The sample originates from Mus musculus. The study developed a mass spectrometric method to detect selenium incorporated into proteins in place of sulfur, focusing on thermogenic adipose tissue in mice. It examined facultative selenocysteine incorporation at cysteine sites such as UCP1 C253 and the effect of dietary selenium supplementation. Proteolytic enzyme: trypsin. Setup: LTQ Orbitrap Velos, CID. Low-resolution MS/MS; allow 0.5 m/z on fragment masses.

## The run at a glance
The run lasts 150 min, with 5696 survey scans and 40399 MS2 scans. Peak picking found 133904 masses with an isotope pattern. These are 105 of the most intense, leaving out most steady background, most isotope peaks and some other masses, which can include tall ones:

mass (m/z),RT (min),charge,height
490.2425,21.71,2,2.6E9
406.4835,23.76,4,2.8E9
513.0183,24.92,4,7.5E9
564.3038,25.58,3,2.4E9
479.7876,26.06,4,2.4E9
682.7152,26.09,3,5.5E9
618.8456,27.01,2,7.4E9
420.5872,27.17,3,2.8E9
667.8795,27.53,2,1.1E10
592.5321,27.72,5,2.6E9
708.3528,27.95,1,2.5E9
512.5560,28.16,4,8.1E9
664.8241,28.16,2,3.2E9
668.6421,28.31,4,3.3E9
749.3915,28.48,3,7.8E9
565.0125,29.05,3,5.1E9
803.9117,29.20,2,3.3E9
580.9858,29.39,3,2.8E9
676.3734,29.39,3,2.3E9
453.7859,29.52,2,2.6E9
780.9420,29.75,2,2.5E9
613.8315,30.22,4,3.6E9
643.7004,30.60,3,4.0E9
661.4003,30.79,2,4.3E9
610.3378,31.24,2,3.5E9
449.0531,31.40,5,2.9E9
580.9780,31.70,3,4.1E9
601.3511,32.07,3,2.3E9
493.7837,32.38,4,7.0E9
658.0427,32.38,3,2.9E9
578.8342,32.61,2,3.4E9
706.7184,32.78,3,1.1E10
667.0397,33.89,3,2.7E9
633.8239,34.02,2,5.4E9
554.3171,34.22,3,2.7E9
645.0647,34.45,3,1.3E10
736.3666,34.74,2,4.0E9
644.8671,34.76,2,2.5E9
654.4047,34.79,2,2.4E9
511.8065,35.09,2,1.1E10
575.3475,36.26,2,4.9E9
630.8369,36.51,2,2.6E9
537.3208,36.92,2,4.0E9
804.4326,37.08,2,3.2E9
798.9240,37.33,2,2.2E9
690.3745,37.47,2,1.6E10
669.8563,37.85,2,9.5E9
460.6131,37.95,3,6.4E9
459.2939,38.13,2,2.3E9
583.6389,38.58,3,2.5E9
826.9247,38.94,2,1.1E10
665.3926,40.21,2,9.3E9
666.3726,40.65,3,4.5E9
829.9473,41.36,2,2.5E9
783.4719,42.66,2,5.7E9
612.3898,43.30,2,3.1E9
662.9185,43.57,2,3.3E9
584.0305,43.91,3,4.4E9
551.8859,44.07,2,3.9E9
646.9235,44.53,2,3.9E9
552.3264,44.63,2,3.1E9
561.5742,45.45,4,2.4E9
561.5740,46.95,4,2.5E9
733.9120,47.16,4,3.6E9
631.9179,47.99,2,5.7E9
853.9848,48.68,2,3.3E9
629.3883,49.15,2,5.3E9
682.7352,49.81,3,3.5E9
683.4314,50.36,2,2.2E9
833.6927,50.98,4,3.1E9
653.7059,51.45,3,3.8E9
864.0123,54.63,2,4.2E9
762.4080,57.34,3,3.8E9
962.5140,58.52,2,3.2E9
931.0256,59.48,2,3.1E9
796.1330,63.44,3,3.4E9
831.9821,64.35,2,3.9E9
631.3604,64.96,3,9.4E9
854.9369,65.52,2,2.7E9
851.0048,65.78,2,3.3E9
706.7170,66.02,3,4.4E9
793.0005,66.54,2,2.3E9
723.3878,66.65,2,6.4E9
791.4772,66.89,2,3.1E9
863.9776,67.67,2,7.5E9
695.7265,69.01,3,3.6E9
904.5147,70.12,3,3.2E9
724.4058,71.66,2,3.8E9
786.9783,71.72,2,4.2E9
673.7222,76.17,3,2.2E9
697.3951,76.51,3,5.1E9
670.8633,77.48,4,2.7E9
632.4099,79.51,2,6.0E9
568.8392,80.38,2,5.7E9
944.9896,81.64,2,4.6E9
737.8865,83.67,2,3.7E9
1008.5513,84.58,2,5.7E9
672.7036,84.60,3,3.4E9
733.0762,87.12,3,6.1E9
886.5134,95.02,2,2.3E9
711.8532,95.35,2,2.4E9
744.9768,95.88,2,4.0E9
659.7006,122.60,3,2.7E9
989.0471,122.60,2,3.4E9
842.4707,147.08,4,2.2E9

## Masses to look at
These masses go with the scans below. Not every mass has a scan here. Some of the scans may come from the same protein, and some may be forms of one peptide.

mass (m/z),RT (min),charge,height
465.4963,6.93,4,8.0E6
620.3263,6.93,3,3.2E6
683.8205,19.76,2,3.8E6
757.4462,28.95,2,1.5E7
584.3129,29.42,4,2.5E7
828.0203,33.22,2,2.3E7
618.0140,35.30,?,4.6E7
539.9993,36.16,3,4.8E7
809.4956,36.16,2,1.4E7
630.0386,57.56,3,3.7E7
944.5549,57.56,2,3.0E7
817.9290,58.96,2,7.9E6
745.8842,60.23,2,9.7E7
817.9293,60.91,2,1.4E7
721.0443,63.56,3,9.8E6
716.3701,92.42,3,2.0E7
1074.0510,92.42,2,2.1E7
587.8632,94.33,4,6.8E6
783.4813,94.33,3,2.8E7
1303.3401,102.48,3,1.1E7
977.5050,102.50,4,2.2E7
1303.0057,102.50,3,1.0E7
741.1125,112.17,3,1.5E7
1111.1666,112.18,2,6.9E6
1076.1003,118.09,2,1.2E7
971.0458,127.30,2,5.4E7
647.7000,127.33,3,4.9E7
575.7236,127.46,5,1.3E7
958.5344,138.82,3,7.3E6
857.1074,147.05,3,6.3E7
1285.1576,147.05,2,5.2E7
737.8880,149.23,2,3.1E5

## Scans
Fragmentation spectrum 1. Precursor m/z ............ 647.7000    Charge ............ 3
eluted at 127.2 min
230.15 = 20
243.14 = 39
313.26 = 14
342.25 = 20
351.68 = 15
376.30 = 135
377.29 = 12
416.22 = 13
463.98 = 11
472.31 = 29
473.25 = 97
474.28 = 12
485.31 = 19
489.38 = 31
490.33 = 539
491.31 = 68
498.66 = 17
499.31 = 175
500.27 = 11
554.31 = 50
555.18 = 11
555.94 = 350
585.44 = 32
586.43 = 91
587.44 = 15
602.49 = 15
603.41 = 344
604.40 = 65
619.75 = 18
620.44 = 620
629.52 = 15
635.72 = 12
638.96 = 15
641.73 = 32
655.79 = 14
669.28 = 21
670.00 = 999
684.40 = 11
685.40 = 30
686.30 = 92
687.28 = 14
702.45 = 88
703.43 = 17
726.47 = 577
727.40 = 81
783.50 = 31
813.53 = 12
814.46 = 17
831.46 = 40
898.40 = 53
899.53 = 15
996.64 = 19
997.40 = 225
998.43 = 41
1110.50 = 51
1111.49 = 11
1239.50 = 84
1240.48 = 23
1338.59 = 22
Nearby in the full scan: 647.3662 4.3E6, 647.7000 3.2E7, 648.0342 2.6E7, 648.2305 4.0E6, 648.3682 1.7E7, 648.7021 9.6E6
Matched peaks: 376.30 y1, 490.33 y2, 603.41 y3, 702.45 y4, 831.46 y5, 686.30 b3, 898.40 b5, 997.40 b6, 499.31 b6^2, 1110.50 b7, 555.94 b7^2, 1239.50 b8, 620.44 b8^2, 1338.59 b9, 670.00 b9^2, 726.47 b10^2, 472.31 y2-H2O, 585.44 y3-H2O, 586.43 y3-NH3, 473.25 y2-NH3 or y6^2, 641.73 precursor-H2O^3, 377.29 y1+i, 491.31 y2+i, 587.44 y3-NH3+i, 604.40 y3+i, 687.28 b3+i, 703.43 y4+i, 899.53 b5+i, 998.43 b6+i, 1111.49 b7+i, 1240.48 b8+i
Best match: [TMT6plex]-DC[Nethylmaleimide]IPDVLEVINK[TMT6plex] (confidence 99%)
Source protein: Oncostatin-M-specific receptor subunit beta (Osmr, O70458)

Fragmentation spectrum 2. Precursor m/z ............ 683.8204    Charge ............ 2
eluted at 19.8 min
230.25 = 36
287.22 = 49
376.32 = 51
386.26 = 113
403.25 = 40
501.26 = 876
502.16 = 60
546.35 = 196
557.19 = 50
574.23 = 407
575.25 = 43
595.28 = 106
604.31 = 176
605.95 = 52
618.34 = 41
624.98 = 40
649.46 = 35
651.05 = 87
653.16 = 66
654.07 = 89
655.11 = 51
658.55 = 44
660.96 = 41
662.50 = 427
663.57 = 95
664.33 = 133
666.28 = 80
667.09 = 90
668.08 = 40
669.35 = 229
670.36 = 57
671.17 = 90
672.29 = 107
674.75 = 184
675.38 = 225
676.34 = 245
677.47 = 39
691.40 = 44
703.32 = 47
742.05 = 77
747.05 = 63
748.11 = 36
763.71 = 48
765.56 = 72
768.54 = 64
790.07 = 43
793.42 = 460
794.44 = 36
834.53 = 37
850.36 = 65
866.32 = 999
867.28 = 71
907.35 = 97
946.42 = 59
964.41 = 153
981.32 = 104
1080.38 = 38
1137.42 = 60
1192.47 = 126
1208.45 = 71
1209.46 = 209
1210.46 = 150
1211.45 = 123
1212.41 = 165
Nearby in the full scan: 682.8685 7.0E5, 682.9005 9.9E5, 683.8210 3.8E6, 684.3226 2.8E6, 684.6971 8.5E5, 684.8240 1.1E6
Matched peaks: 403.25 y2, 574.23 y5, 703.32 y6, 866.32 y7, 981.32 y8, 1080.38 y9, 287.22 b1, 386.26 b2, 501.26 b3, 664.33 b4, 793.42 b5, 850.36 b6, 907.35 b7, 964.41 b8, 1192.47 b9, 557.19 y5-NH3, 946.42 b8-H2O, 674.75 precursor-H2O^2, 502.16 b3+i, 575.25 y5+i, 794.44 b5+i, 867.28 y7+i
Best match: [TMT6plex]-GVDYEGGGC[Nethylmaleimide]R (confidence 99%)
Source protein: Multifunctional procollagen lysine hydroxylase and glycosyltransferase LH3 (Plod3, Q9R0E1)

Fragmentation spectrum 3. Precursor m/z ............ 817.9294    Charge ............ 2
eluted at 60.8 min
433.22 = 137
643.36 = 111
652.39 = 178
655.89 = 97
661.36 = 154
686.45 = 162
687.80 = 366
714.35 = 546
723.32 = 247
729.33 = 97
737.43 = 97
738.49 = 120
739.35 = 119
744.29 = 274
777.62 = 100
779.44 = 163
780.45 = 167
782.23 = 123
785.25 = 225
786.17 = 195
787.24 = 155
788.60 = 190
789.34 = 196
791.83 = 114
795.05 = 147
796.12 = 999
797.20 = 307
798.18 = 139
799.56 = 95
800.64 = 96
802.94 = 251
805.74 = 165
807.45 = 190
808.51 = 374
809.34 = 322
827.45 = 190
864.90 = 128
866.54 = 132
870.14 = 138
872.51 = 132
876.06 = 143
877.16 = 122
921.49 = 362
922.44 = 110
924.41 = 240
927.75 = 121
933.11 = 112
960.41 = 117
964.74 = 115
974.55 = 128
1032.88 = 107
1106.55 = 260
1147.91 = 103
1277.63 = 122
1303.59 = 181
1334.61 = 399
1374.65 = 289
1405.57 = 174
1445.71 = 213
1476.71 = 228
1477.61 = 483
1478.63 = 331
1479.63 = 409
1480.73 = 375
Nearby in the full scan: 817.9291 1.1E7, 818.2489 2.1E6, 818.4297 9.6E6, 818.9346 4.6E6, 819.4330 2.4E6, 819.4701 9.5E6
Matched peaks: 433.22 y2, 661.36 y3, 808.51 y4, 921.49 y5, 1106.55 y7, 1334.61 y8, 714.35 b4, 827.45 b5, 974.55 b6, 643.36 y3-H2O, 922.44 y5+i
Best match: [TMT6plex]-AC[Nethylmaleimide]GQIFC[Nethylmaleimide]GK[TMT6plex] (confidence 99%)
Source protein: Hepatocyte growth factor-regulated tyrosine kinase substrate (Hgs, Q99LI8)

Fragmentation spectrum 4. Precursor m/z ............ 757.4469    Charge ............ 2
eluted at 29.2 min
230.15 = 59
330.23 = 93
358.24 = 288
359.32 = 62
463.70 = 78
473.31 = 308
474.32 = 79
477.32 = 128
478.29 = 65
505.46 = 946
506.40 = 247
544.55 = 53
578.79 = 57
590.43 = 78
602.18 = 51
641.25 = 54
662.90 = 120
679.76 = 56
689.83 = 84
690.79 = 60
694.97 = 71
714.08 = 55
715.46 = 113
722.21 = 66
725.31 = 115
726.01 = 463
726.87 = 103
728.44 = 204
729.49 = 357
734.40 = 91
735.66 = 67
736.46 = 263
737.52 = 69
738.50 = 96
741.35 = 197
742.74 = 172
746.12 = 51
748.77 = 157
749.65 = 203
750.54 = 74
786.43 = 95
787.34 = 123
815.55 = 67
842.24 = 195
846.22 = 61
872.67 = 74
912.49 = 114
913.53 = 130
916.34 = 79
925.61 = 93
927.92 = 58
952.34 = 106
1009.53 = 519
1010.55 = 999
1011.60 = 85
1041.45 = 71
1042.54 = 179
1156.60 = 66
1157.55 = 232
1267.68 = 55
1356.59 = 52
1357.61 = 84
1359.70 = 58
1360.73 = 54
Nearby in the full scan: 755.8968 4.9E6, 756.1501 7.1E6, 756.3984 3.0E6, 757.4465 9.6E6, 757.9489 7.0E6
Matched peaks: 473.31 y2, 544.55 y3, 728.44 y5, 815.55 y6, 912.49 y7, 1009.53 y8, 505.46 y8^2, 1156.60 y9, 578.79 y9^2, 358.24 b1, 786.43 b5, 1041.45 b8, 330.23 a1, 477.32 a2, 748.77 precursor-H2O^2, 474.32 y2+i
Best match: [TMT6plex]-QFPPSPSAPK[TMT6plex] (confidence 99%)
Source protein: Peroxisomal membrane protein PEX14 (Pex14, Q9R0A0)

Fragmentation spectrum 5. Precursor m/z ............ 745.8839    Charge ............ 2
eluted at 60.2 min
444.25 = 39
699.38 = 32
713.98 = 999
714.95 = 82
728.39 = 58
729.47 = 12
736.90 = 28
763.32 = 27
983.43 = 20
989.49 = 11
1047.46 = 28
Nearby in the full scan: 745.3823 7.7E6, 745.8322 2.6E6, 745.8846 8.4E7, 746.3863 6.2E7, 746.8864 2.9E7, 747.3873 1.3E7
Matched peaks: 728.39 y5, 1047.46 y8, 444.25 b2, 763.32 b5, 989.49 b7, 736.90 precursor-H2O^2, 729.47 y5+i
Best match: [TMT6plex]-VDGM[Oxidation]DILC[Nethylmaleimide]VR (confidence 90%)
Source protein: Pyruvate dehydrogenase E1 component subunit alpha, somatic form, mitochondrial (Pdha1, P35486)

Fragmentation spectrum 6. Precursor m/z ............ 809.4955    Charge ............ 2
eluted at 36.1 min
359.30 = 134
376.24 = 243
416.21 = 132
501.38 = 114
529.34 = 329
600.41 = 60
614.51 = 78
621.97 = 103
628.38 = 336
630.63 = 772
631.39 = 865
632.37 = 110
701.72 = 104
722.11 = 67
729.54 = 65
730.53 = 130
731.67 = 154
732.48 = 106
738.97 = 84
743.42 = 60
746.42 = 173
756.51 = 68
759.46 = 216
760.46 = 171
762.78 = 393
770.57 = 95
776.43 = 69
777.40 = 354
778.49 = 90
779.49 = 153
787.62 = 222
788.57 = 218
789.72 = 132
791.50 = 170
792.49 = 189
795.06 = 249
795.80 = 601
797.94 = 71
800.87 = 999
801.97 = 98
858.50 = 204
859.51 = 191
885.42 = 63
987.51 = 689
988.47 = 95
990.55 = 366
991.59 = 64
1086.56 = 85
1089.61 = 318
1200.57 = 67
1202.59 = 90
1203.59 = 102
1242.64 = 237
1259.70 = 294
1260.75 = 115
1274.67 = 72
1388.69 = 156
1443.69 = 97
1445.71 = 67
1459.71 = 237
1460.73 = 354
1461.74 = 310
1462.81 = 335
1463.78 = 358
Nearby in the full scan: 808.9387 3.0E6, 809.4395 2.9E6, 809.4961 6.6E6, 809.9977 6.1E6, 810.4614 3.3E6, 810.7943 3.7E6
Matched peaks: 376.24 y1, 631.39 y3, 760.46 y4, 859.51 y5, 990.55 y6, 1089.61 y7, 1202.59 y8, 1259.70 y9, 630.63 y9^2, 416.21 b2, 529.34 b3, 628.38 b4, 759.46 b5, 858.50 b6, 987.51 b7, 1086.56 b8, 1242.64 b9, 614.51 y3-NH3, 743.42 y4-NH3, 501.38 a3, 600.41 a4, 359.30 b1 or y1-NH3, 800.87 precursor-H2O^2, 632.37 y3+i, 988.47 b7+i, 991.59 y6+i, 1260.75 y9+i
Best match: [TMT6plex]-EGLVMVEVRK[TMT6plex] (confidence 99%)
Source protein: Staphylococcal nuclease domain-containing protein 1 (Snd1, Q78PY7)

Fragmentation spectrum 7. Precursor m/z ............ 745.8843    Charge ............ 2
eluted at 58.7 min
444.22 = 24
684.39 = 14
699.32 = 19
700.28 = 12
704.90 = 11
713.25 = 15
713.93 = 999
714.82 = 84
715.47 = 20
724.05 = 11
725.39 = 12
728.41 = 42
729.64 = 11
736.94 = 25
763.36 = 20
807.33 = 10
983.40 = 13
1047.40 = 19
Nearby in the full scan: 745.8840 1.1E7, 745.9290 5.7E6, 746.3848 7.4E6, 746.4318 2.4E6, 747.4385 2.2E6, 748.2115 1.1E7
The same precursor as scan 5, but 2 min earlier. The peaks in common include that scan's b2, b5 and y5.
Matched peaks: 728.41 y5, 444.22 b2, 763.36 b5, 736.94 precursor-H2O^2
Best match: [TMT6plex]-VDGM[Oxidation]DILC[Nethylmaleimide]VR (confidence 60%) or other (confidence 40%)
Source protein: Pyruvate dehydrogenase E1 component subunit alpha, somatic form, mitochondrial (Pdha1, P35486), if the peptide is right

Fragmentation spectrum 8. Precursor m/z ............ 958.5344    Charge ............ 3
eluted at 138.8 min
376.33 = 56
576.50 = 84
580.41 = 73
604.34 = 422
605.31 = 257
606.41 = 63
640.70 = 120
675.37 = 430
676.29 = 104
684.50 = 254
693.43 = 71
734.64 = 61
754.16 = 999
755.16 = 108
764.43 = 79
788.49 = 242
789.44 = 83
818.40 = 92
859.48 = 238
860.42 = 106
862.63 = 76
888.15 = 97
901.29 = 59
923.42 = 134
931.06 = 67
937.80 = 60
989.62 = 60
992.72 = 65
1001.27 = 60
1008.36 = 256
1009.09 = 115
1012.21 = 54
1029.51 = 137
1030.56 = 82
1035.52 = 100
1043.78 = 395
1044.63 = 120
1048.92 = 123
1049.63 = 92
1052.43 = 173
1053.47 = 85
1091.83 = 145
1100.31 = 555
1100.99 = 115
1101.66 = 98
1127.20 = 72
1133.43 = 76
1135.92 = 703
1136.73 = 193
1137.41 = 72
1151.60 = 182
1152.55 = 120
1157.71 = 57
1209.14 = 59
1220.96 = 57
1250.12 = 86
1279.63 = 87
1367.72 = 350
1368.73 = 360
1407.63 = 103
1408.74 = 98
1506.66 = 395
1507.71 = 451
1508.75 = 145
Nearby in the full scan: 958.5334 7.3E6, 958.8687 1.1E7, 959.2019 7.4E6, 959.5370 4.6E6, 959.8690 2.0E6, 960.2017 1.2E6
Matched peaks: 376.33 y1, 604.34 y2, 675.37 y3, 788.49 y4, 859.48 y5, 1029.51 y7, 1157.71 y9, 1367.72 y11, 684.50 y11^2, 1052.43 b8, 1151.60 b9, 576.50 b9^2, 1279.63 b11, 1407.63 b12, 1506.66 b13, 754.16 b13^2, 923.42 b17^2, 1008.36 b19^2, 1043.78 b20^2, 1100.31 b21^2, 1135.92 b22^2, 1250.12 b23^2, 693.43 b4-H2O, 1035.52 b8-NH3, 676.29 y3+i, 789.44 y4+i, 860.42 y5+i, 1030.56 y7+i, 1152.55 b9+i, 1368.73 y11+i, 1408.74 b12+i, 1507.71 b13+i
Best match: [TMT6plex]-NFYGGNGIVGAQVPLGAGIALAC[Nethylmaleimide]K[TMT6plex] (confidence 99%)
Source protein: Pyruvate dehydrogenase E1 component subunit alpha, somatic form, mitochondrial (Pdha1, P35486)

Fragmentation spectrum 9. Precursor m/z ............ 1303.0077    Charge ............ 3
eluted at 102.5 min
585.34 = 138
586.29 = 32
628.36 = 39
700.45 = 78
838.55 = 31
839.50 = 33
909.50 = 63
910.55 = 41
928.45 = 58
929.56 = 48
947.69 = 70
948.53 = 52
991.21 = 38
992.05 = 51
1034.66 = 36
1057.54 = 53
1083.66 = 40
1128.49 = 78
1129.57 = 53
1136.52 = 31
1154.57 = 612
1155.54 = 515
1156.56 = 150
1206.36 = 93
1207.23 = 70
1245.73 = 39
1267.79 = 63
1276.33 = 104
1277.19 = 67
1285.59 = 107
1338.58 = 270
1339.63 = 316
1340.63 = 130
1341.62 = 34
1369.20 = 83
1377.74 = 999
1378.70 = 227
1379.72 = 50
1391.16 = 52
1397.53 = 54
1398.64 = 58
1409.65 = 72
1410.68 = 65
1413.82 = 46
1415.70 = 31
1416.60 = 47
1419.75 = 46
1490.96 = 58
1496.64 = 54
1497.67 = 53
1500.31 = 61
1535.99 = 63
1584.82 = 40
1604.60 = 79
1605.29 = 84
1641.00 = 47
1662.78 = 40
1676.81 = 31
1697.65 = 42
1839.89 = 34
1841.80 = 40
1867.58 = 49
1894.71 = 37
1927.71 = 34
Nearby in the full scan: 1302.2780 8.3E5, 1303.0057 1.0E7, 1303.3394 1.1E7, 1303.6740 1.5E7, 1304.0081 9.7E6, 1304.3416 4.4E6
Matched peaks: 585.34 y5, 700.45 y6, 928.45 y8, 1057.54 y9, 1128.49 y10, 1338.58 y12, 1409.65 y13, 1496.64 y14, 1697.65 y16, 1034.66 y20^2, 628.36 b4, 838.55 b6, 909.50 b7, 1083.66 b9, 1154.57 b10, 1419.75 b13, 1676.81 b16, 1839.89 b17, 1206.36 b23^2, 1285.59 b25^2, 1136.52 b10-H2O, 1276.33 b25-H2O^2, 586.29 y5+i, 910.55 b7+i, 1129.57 y10+i, 1155.54 b10+i, 1410.68 y13+i, 1497.67 y14+i
Best match: [TMT6plex]-AEPTPLASSAPPAGSLYSSPVNSSAPLAEDIDPELAR (confidence 99%)
Source protein: Hepatocyte growth factor-regulated tyrosine kinase substrate (Hgs, Q99LI8)

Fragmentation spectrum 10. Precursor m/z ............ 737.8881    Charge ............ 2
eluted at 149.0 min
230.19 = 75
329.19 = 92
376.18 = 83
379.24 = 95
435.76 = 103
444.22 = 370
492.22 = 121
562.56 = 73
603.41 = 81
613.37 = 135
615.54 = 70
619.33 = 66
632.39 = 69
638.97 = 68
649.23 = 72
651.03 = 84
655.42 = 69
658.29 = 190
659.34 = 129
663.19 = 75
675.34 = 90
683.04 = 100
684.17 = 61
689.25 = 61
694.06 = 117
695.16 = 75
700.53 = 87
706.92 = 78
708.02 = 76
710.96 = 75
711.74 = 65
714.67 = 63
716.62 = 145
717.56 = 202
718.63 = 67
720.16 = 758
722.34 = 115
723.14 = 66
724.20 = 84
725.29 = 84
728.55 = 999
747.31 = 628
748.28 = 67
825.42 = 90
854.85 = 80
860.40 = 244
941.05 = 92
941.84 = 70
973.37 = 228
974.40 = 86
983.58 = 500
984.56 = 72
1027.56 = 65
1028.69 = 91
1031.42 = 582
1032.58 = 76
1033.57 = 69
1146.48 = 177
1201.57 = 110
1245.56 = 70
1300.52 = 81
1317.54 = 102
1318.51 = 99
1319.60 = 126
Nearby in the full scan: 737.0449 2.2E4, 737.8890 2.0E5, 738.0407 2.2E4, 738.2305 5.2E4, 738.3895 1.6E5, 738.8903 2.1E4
Compared with scan 5, this peptide measures about 15.99 Da lighter. Recurring here: scan 5's b2. Shifted by that mass: that scan's b5 to 747.31, b7 to 973.37, y8 to 1031.42.
Matched peaks: 974.40 y7, 1031.42 y8, 1146.48 y9, 329.19 b1, 444.22 b2, 632.39 b4, 747.31 b5, 860.40 b6, 973.37 b7, 1201.57 b8, 1300.52 b9, 825.42 y6-H2O, 748.28 b5+i, 1032.58 y8+i
Best match: [TMT6plex]-VDGMDILC[Nethylmaleimide]VR (confidence 99%)
Source protein: Pyruvate dehydrogenase E1 component subunit alpha, somatic form, mitochondrial (Pdha1, P35486)

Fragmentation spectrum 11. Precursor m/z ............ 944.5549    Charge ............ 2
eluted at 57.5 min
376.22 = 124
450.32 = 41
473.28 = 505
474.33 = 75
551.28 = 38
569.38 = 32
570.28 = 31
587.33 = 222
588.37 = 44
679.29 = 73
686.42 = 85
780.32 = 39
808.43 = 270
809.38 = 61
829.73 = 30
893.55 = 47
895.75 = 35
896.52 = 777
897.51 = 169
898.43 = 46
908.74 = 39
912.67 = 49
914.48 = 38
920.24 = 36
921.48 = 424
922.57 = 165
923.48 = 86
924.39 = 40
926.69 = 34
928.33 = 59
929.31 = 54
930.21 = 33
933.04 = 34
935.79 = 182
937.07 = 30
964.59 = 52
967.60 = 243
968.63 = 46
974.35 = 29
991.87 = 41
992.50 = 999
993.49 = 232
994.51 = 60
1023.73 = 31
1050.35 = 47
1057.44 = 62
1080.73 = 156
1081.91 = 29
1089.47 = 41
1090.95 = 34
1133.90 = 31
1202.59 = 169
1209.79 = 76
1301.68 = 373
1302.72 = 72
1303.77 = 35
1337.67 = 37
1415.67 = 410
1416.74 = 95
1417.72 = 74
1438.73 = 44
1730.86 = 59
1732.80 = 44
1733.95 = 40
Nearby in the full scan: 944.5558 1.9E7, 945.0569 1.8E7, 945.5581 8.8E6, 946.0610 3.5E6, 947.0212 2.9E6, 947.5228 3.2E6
Matched peaks: 376.22 y1, 473.28 y2, 587.33 y3, 686.42 y4, 896.52 y6, 967.60 y7, 1080.73 y8, 1209.79 y9, 1337.67 y10, 1438.73 y11, 450.32 b2, 551.28 b3, 679.29 b4, 808.43 b5, 921.48 b6, 992.50 b7, 1089.47 b8, 1202.59 b9, 1301.68 b10, 1415.67 b11, 569.38 y3-H2O, 780.32 a5, 893.55 a6, 964.59 a7, 935.79 precursor-H2O^2, 474.33 y2+i, 588.37 y3+i, 809.38 b5+i, 897.51 y6+i, 922.57 b6+i, 968.63 y7+i, 993.49 b7+i, 1081.91 y8+i, 1302.72 b10+i, 1416.74 b11+i
Best match: [TMT6plex]-GYTQELAPLVNPK[TMT6plex] (confidence 99%)
Source protein: Oncostatin-M-specific receptor subunit beta (Osmr, O70458)

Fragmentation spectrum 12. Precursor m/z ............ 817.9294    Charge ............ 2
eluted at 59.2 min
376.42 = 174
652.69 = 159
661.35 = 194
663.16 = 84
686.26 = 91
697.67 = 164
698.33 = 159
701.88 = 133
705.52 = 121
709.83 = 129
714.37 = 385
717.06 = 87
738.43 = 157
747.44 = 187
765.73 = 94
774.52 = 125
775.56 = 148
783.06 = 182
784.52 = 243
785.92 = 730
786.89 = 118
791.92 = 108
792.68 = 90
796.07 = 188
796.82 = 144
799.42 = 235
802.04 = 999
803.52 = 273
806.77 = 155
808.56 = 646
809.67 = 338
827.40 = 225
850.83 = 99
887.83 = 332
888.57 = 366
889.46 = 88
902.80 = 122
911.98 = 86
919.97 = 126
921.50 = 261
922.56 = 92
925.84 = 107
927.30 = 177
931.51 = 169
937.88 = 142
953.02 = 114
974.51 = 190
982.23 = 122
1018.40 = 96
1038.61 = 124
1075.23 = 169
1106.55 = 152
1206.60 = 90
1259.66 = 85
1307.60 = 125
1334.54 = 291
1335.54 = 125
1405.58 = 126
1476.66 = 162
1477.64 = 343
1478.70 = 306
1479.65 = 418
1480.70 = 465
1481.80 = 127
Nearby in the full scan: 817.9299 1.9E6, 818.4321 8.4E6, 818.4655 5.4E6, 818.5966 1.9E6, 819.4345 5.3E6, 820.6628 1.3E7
The same precursor as scan 3, but 2 min earlier. The peaks in common include that scan's b4, b5, b6, y3, y4, y5, y7 and y8.
Matched peaks: 376.42 y1, 661.35 y3, 808.56 y4, 921.50 y5, 1106.55 y7, 1334.54 y8, 714.37 b4, 827.40 b5, 974.51 b6, 1259.66 b8, 799.42 a5, 809.67 y4+i, 922.56 y5+i, 1335.54 y8+i
Best match: [TMT6plex]-AC[Nethylmaleimide]GQIFC[Nethylmaleimide]GK[TMT6plex] (confidence 99%)
Source protein: Hepatocyte growth factor-regulated tyrosine kinase substrate (Hgs, Q99LI8)

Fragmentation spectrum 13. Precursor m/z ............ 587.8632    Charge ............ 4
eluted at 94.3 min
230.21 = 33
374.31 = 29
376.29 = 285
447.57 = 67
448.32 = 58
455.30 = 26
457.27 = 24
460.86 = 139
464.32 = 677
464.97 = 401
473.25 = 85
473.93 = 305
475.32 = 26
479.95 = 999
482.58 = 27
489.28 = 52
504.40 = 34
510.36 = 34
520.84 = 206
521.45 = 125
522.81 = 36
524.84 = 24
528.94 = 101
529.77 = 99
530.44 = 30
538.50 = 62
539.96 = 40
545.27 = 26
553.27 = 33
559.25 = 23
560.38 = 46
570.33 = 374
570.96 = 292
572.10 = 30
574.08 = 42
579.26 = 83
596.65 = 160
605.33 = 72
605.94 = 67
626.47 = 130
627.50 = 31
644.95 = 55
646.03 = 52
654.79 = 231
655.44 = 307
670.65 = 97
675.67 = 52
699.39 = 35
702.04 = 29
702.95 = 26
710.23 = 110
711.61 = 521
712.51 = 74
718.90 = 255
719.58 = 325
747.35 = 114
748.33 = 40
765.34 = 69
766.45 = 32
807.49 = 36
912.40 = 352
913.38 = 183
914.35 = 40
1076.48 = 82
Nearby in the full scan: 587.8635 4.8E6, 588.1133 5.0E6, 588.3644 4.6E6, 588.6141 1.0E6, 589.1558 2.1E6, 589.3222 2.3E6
Matched peaks: 376.29 y1, 473.25 y2, 464.32 y4^2, 520.84 y5^2, 570.33 y6^2, 670.65 y8^2, 718.90 y9^2, 479.95 y9^3, 528.94 y10^3, 765.34 b5, 912.40 b6, 605.33 b9^2, 654.79 b10^2, 711.61 b11^2, 747.35 b5-H2O, 748.33 b5-H2O+i, 766.45 b5+i, 913.38 b6+i
Best match: [TMT6plex]-GIDYSFPSLVLPK[TMT6plex]PK[TMT6plex] (confidence 99%)
Source protein: MKI67 FHA domain-interacting nucleolar phosphoprotein (Nifk, Q91VE6)

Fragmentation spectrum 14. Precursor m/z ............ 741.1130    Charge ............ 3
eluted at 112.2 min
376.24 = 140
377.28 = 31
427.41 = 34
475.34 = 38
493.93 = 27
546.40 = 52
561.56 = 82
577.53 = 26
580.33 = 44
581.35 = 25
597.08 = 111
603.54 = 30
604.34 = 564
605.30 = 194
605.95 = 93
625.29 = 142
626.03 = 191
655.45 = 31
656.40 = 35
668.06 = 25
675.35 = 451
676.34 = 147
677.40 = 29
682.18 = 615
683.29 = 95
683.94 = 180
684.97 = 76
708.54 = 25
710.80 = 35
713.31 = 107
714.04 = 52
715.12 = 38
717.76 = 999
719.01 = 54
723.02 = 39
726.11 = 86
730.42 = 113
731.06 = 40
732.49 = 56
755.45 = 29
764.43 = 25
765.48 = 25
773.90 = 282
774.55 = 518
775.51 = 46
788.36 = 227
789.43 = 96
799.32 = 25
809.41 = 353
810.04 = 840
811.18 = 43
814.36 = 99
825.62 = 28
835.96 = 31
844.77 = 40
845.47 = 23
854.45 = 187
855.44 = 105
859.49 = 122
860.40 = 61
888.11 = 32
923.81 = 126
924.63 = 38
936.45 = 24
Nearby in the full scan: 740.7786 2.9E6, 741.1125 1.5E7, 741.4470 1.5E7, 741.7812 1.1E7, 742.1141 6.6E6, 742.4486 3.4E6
Relative to scan 8, the neutral mass is about 652.26 Da lighter. Shared peaks include scan 8's y1, y2, y3, y4 and y5. Moved by the same mass, divided by the ion's charge: that scan's b12 to 755.45 (b6 here), b13 to 854.45 (b7 here), b17^2 to 597.08 (b11^2 here), b19^2 to 682.18 (b13^2 here), b20^2 to 717.76 (b14^2 here).
Matched peaks: 376.24 y1, 604.34 y2, 675.35 y3, 788.36 y4, 859.49 y5, 755.45 b6, 854.45 b7, 561.56 b10^2, 597.08 b11^2, 625.29 b12^2, 682.18 b13^2, 717.76 b14^2, 773.90 b15^2, 809.41 b16^2, 923.81 b17^2, 377.28 y1+i, 605.30 y2+i, 676.34 y3+i, 789.43 y4+i, 855.44 b7+i, 860.40 y5+i
Best match: [TMT6plex]-GIVGAQVPLGAGIALAC[Nethylmaleimide]K[TMT6plex] (confidence 90%)
Source protein: Pyruvate dehydrogenase E1 component subunit alpha, somatic form, mitochondrial (Pdha1, P35486)

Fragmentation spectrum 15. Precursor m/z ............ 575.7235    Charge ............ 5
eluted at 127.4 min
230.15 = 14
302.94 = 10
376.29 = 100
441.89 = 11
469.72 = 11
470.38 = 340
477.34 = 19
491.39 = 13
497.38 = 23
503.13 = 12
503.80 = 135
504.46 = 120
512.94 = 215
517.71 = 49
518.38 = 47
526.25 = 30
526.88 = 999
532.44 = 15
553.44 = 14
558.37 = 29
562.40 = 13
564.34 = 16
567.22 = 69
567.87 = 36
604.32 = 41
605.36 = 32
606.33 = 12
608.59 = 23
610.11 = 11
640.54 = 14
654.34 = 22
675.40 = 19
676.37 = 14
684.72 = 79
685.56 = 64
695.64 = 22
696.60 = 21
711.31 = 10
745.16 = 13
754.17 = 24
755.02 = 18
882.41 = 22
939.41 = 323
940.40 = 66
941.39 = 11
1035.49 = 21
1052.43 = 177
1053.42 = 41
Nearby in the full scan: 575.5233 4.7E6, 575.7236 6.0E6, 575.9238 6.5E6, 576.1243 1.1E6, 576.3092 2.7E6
Matched peaks: 376.29 y1, 604.32 y2, 654.34 b3, 882.41 b6, 939.41 b7, 470.38 b7^2, 1052.43 b8, 526.88 b8^2, 754.17 b13^2, 1035.49 b8-NH3, 940.40 b7+i, 1053.42 b8+i
Best match: [TMT6plex]-NFYGGNGIVGAQVPLGAGIALAC[Nethylmaleimide]K[TMT6plex] selected as M+1 (confidence 90%)
Source protein: Pyruvate dehydrogenase E1 component subunit alpha, somatic form, mitochondrial (Pdha1, P35486)

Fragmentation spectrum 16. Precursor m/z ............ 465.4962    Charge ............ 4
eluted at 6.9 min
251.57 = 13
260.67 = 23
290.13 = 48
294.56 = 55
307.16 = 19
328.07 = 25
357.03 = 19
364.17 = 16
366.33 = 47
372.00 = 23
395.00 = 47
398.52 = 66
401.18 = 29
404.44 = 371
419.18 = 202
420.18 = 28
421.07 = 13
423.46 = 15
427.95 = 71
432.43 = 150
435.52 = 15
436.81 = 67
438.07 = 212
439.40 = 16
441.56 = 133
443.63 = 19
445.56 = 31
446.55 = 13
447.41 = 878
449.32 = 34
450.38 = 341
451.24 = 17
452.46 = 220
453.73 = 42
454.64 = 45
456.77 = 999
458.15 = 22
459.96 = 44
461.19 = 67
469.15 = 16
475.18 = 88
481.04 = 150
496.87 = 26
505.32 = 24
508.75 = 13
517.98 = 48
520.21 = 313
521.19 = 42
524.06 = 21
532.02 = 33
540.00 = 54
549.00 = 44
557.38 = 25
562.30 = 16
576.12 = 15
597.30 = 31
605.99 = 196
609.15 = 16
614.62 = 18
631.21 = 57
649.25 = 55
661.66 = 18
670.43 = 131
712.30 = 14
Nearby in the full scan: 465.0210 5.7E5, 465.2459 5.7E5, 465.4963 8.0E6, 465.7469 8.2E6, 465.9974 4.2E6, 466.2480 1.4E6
Matched peaks: 290.13 y2, 419.18 y3, 520.21 y4, 649.25 y5, 505.32 b7^2, 605.99 b9^2, 404.44 b9^3, 670.43 b10^2, 447.41 b10^3, 401.18 y3-H2O, 631.21 y5-H2O, 452.46 y8-H2O^2, 432.43 b5-H2O^2, 441.56 b5^2 or b10-H2O^3, 420.18 y3+i, 521.19 y4+i
Best match: [TMT6plex]-LRRPEGASNETERD (confidence 99%)
Source protein: Peroxisomal membrane protein PEX14 (Pex14, Q9R0A0)

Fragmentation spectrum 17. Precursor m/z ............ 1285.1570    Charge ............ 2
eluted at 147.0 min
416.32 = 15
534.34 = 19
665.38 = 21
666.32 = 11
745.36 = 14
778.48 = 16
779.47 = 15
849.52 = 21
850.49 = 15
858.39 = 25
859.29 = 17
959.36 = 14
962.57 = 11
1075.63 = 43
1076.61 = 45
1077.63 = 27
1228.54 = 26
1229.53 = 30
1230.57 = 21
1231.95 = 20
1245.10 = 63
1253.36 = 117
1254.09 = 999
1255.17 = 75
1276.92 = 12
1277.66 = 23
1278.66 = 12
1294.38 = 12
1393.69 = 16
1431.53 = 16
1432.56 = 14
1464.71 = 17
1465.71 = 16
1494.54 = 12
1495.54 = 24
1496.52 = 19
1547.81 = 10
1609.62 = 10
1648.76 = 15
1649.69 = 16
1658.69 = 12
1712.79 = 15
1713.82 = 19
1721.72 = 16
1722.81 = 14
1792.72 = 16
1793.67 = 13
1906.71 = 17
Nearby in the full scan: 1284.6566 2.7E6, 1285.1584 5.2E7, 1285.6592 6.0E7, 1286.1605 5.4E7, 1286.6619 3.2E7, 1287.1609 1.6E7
Matched peaks: 534.34 y3, 665.38 y4, 778.48 y5, 849.52 y6, 962.57 y7, 1075.63 y8, 1277.66 y10, 745.36 b4, 858.39 b5, 666.32 y4+i, 859.29 b5+i, 1278.66 y10+i
Best match: [TMT6plex]-ADC[Nethylmaleimide]TITM[Oxidation]ADSDLLALMTGK[TMT6plex] (confidence 90%)
Source protein: Sterol carrier protein 2 (Scp2, P32020)

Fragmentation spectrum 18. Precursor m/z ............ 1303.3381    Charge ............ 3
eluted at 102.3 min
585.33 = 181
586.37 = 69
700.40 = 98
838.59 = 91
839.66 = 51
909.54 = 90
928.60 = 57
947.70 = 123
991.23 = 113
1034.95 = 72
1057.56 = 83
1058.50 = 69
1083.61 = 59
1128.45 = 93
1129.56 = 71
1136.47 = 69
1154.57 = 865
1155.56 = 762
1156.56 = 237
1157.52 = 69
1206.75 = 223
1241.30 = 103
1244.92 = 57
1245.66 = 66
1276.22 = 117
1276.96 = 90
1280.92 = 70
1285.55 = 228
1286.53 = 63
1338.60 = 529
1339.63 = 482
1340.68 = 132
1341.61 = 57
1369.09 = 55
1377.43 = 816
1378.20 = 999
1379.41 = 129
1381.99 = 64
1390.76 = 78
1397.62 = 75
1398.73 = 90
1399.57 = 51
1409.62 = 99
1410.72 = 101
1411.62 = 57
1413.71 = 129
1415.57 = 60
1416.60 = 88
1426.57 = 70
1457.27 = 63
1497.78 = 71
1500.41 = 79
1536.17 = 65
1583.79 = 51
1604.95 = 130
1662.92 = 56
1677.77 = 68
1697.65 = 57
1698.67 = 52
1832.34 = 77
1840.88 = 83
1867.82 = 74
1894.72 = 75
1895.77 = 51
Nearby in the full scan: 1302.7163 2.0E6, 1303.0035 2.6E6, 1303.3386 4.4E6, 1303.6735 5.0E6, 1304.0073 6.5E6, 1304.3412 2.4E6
Against scan 9, this peptide measures about 0.99 Da heavier. Recurring here: scan 9's y5, y6, y8, y9, y10, y12, y13 and y20^2.
Matched peaks: 585.33 y5, 700.40 y6, 928.60 y8, 1057.56 y9, 1128.45 y10, 1338.60 y12, 1409.62 y13, 1583.79 y15, 1894.72 y18, 947.70 y18^2, 991.23 y19^2, 1034.95 y20^2, 1244.92 y24^2, 1377.43 y27^2, 1500.41 y30^2, 838.59 b6, 909.54 b7, 1083.61 b9, 1154.57 b10, 1206.75 b23^2, 1285.55 b25^2, 1390.76 b27^2, 1604.95 b31^2, 1136.47 b10-H2O, 1241.30 b24-H2O^2 or y11, 586.37 y5+i, 839.66 b6+i, 1058.50 y9+i, 1129.56 y10+i, 1155.56 b10+i, 1339.63 y12+i, 1410.72 y13+i, 1895.77 y18+i
Best match: [TMT6plex]-AEPTPLASSAPPAGSLYSSPVN[Deamidated]SSAPLAEDIDPELAR (confidence 60%) or [TMT6plex]-AEPTPLASSAPPAGSLYSSPVNSSAPLAEDIDPELAR selected as M+1 (confidence 5%) or other (confidence 35%)
Source protein: Hepatocyte growth factor-regulated tyrosine kinase substrate (Hgs, Q99LI8), if the peptide is right

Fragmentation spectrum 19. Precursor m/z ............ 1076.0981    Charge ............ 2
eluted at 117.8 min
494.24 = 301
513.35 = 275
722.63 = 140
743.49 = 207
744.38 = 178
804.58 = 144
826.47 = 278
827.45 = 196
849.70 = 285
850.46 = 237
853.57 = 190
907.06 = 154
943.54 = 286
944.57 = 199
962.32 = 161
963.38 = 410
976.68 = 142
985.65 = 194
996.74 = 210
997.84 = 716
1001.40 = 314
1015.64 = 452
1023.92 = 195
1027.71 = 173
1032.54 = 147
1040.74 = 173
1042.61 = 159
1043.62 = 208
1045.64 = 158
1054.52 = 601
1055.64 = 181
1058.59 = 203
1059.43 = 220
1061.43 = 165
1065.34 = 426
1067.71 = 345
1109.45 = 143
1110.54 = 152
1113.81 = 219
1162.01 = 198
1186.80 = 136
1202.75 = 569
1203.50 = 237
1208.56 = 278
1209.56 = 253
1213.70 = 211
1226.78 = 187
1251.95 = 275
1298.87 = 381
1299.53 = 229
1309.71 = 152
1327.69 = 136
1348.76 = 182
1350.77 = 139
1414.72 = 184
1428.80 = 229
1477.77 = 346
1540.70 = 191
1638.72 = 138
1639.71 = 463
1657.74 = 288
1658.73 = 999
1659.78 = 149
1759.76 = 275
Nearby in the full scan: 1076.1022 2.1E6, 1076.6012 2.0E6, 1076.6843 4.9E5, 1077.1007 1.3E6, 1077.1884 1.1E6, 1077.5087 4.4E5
Matched peaks: 513.35 y4, 743.49 y6, 943.54 y8, 1042.61 y9, 1657.74 y15, 494.24 b2, 1109.45 b8, 1208.56 b9, 1309.71 b10, 1638.72 b13, 944.57 y8+i, 1209.56 b9+i
Best match: [TMT6plex]-YTPFSNGLVTVMVPQLR (confidence 90%)
Source protein: GATOR2 complex protein WDR59 (Wdr59, Q8C0M0)

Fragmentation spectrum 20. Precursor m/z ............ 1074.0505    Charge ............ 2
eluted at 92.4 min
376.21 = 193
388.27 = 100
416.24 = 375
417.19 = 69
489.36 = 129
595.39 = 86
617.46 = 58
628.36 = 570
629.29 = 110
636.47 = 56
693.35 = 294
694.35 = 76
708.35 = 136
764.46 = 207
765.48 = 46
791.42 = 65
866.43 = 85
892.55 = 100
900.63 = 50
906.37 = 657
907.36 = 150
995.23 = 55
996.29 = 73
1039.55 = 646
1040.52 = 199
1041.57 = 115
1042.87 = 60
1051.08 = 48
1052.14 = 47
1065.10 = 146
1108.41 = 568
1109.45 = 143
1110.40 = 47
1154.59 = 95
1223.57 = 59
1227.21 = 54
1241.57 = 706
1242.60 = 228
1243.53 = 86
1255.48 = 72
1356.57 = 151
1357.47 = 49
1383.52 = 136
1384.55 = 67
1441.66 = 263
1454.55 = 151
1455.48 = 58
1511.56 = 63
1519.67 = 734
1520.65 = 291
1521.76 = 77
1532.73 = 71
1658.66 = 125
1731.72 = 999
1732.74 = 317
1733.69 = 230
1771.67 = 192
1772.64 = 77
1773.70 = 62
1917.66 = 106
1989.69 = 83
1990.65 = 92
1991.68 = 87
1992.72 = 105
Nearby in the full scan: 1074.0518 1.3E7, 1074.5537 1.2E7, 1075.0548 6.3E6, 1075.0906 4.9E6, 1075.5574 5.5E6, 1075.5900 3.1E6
Matched peaks: 376.21 y1, 489.36 y2, 636.47 y3, 693.35 y4, 764.46 y5, 892.55 y6, 1039.55 y7, 1154.59 y8, 1241.57 y9, 1356.57 y10, 1519.67 y11, 1731.72 y13, 866.43 y13^2, 416.24 b1, 628.36 b3, 791.42 b4, 906.37 b5, 1108.41 b7, 1255.48 b8, 1383.52 b9, 1454.55 b10, 1511.56 b11, 1658.66 b12, 1771.67 b13, 1223.57 y9-H2O, 388.27 a1, 1065.10 precursor-H2O^2, 417.19 b1+i, 629.29 b3+i, 694.35 y4+i, 765.48 y5+i, 907.36 b5+i, 1040.52 y7+i, 1109.45 b7+i, 1242.60 y9+i, 1357.47 y10+i, 1384.55 b9+i, 1455.48 b10+i, 1520.65 y11+i, 1732.74 y13+i, 1772.64 b13+i
Best match: [TMT6plex]-WPDYDSDFQAGFIK[TMT6plex] (confidence 99%)
Source protein: Oncostatin-M-specific receptor subunit beta (Osmr, O70458)

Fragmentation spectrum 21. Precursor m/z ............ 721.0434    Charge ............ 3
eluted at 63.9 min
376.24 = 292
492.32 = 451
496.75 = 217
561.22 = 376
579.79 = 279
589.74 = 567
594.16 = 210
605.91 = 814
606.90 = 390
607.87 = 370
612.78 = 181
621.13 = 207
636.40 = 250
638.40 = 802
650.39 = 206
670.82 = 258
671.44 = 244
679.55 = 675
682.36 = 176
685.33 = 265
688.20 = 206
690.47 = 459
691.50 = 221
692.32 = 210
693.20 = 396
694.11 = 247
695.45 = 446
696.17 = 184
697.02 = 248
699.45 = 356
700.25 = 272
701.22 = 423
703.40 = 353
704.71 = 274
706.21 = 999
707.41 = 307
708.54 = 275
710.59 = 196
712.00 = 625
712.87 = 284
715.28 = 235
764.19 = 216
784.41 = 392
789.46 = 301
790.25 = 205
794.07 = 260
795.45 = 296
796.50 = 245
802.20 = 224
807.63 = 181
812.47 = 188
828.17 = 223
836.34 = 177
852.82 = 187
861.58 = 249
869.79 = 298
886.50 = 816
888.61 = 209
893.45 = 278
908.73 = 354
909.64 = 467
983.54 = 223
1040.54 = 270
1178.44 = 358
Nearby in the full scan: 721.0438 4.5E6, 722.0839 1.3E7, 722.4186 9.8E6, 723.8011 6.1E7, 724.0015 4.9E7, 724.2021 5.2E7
Matched peaks: 690.47 y6, 789.46 y7, 886.50 y8, 983.54 y9, 492.32 y9^2, 1040.54 y10, 706.21 y13^2, 784.41 y14^2, 852.82 y15^2, 909.64 y16^2, 594.16 b4, 496.75 b7^2, 561.22 b8^2, 1178.44 b9, 589.74 b9^2, 638.40 b10^2, 715.28 precursor-H2O^3, 691.50 y6+i
Best match: C[Nethylmaleimide]DLHRLEEGPPVTTVLTR (confidence 99%)
Source protein: Pyruvate dehydrogenase E1 component subunit alpha, somatic form, mitochondrial (Pdha1, P35486)

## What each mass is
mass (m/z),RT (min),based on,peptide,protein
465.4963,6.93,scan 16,[TMT6plex]-LRRPEGASNETERD,Pex14
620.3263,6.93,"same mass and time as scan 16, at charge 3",[TMT6plex]-LRRPEGASNETERD,Pex14
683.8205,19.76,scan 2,[TMT6plex]-GVDYEGGGC[Nethylmaleimide]R,Plod3
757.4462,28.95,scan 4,[TMT6plex]-QFPPSPSAPK[TMT6plex],Pex14
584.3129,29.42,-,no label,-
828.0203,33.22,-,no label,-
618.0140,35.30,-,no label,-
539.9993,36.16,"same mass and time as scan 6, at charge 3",[TMT6plex]-EGLVMVEVRK[TMT6plex],Snd1
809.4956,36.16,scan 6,[TMT6plex]-EGLVMVEVRK[TMT6plex],Snd1
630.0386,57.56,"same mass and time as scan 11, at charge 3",[TMT6plex]-GYTQELAPLVNPK[TMT6plex],Osmr
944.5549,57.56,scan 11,[TMT6plex]-GYTQELAPLVNPK[TMT6plex],Osmr
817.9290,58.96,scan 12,[TMT6plex]-AC[Nethylmaleimide]GQIFC[Nethylmaleimide]GK[TMT6plex],Hgs
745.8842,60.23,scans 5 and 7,[TMT6plex]-VDGM[Oxidation]DILC[Nethylmaleimide]VR,Pdha1
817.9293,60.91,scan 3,[TMT6plex]-AC[Nethylmaleimide]GQIFC[Nethylmaleimide]GK[TMT6plex],Hgs
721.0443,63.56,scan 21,C[Nethylmaleimide]DLHRLEEGPPVTTVLTR,Pdha1
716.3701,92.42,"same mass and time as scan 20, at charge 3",[TMT6plex]-WPDYDSDFQAGFIK[TMT6plex],Osmr
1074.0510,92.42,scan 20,[TMT6plex]-WPDYDSDFQAGFIK[TMT6plex],Osmr
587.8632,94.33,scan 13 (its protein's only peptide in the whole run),[TMT6plex]-GIDYSFPSLVLPK[TMT6plex]PK[TMT6plex],Nifk (rests on one peptide)
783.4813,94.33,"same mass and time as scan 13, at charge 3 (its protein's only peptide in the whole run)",[TMT6plex]-GIDYSFPSLVLPK[TMT6plex]PK[TMT6plex],Nifk (rests on one peptide)
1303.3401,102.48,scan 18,[TMT6plex]-AEPTPLASSAPPAGSLYSSPVN[Deamidated]SSAPLAEDIDPELAR (uncertain),"Hgs, if the peptide is right"
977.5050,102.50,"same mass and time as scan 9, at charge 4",[TMT6plex]-AEPTPLASSAPPAGSLYSSPVNSSAPLAEDIDPELAR,Hgs
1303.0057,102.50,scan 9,[TMT6plex]-AEPTPLASSAPPAGSLYSSPVNSSAPLAEDIDPELAR,Hgs
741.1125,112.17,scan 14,[TMT6plex]-GIVGAQVPLGAGIALAC[Nethylmaleimide]K[TMT6plex],Pdha1
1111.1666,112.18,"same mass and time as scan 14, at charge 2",[TMT6plex]-GIVGAQVPLGAGIALAC[Nethylmaleimide]K[TMT6plex],Pdha1
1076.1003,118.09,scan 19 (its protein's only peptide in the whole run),[TMT6plex]-YTPFSNGLVTVMVPQLR,Wdr59 (rests on one peptide)
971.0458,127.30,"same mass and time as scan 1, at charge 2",[TMT6plex]-DC[Nethylmaleimide]IPDVLEVINK[TMT6plex],Osmr
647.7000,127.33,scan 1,[TMT6plex]-DC[Nethylmaleimide]IPDVLEVINK[TMT6plex],Osmr
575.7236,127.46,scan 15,[TMT6plex]-NFYGGNGIVGAQVPLGAGIALAC[Nethylmaleimide]K[TMT6plex] selected as M+1,Pdha1
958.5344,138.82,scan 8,[TMT6plex]-NFYGGNGIVGAQVPLGAGIALAC[Nethylmaleimide]K[TMT6plex],Pdha1
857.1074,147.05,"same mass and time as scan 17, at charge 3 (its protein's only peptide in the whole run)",[TMT6plex]-ADC[Nethylmaleimide]TITM[Oxidation]ADSDLLALMTGK[TMT6plex],Scp2 (rests on one peptide)
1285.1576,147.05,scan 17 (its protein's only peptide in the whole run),[TMT6plex]-ADC[Nethylmaleimide]TITM[Oxidation]ADSDLLALMTGK[TMT6plex],Scp2 (rests on one peptide)
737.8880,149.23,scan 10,[TMT6plex]-VDGMDILC[Nethylmaleimide]VR,Pdha1

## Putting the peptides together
- Scans 1, 11 and 20: 3 peptides of Oncostatin-M-specific receptor subunit beta (Osmr, O70458). These scans cover residues 615-627, 642-655 and 797-808 of its 971 residues.
- Scans 3, 9 and 12: 2 peptides of Hepatocyte growth factor-regulated tyrosine kinase substrate (Hgs, Q99LI8). These scans cover residues 184-192 and 292-328 of its 775 residues. Scan 18 may belong here too.
- Scans 4 and 16: 2 peptides of Peroxisomal membrane protein PEX14 (Pex14, Q9R0A0). These scans cover residues 228-237 and 363-376 of its 376 residues.
- Scans 5, 8, 10, 14, 15 and 21: 4 peptides of Pyruvate dehydrogenase E1 component subunit alpha, somatic form, mitochondrial (Pdha1, P35486). These scans cover residues 41-58, 159-182 and 254-263 of its 390 residues. Scan 7 may belong here too.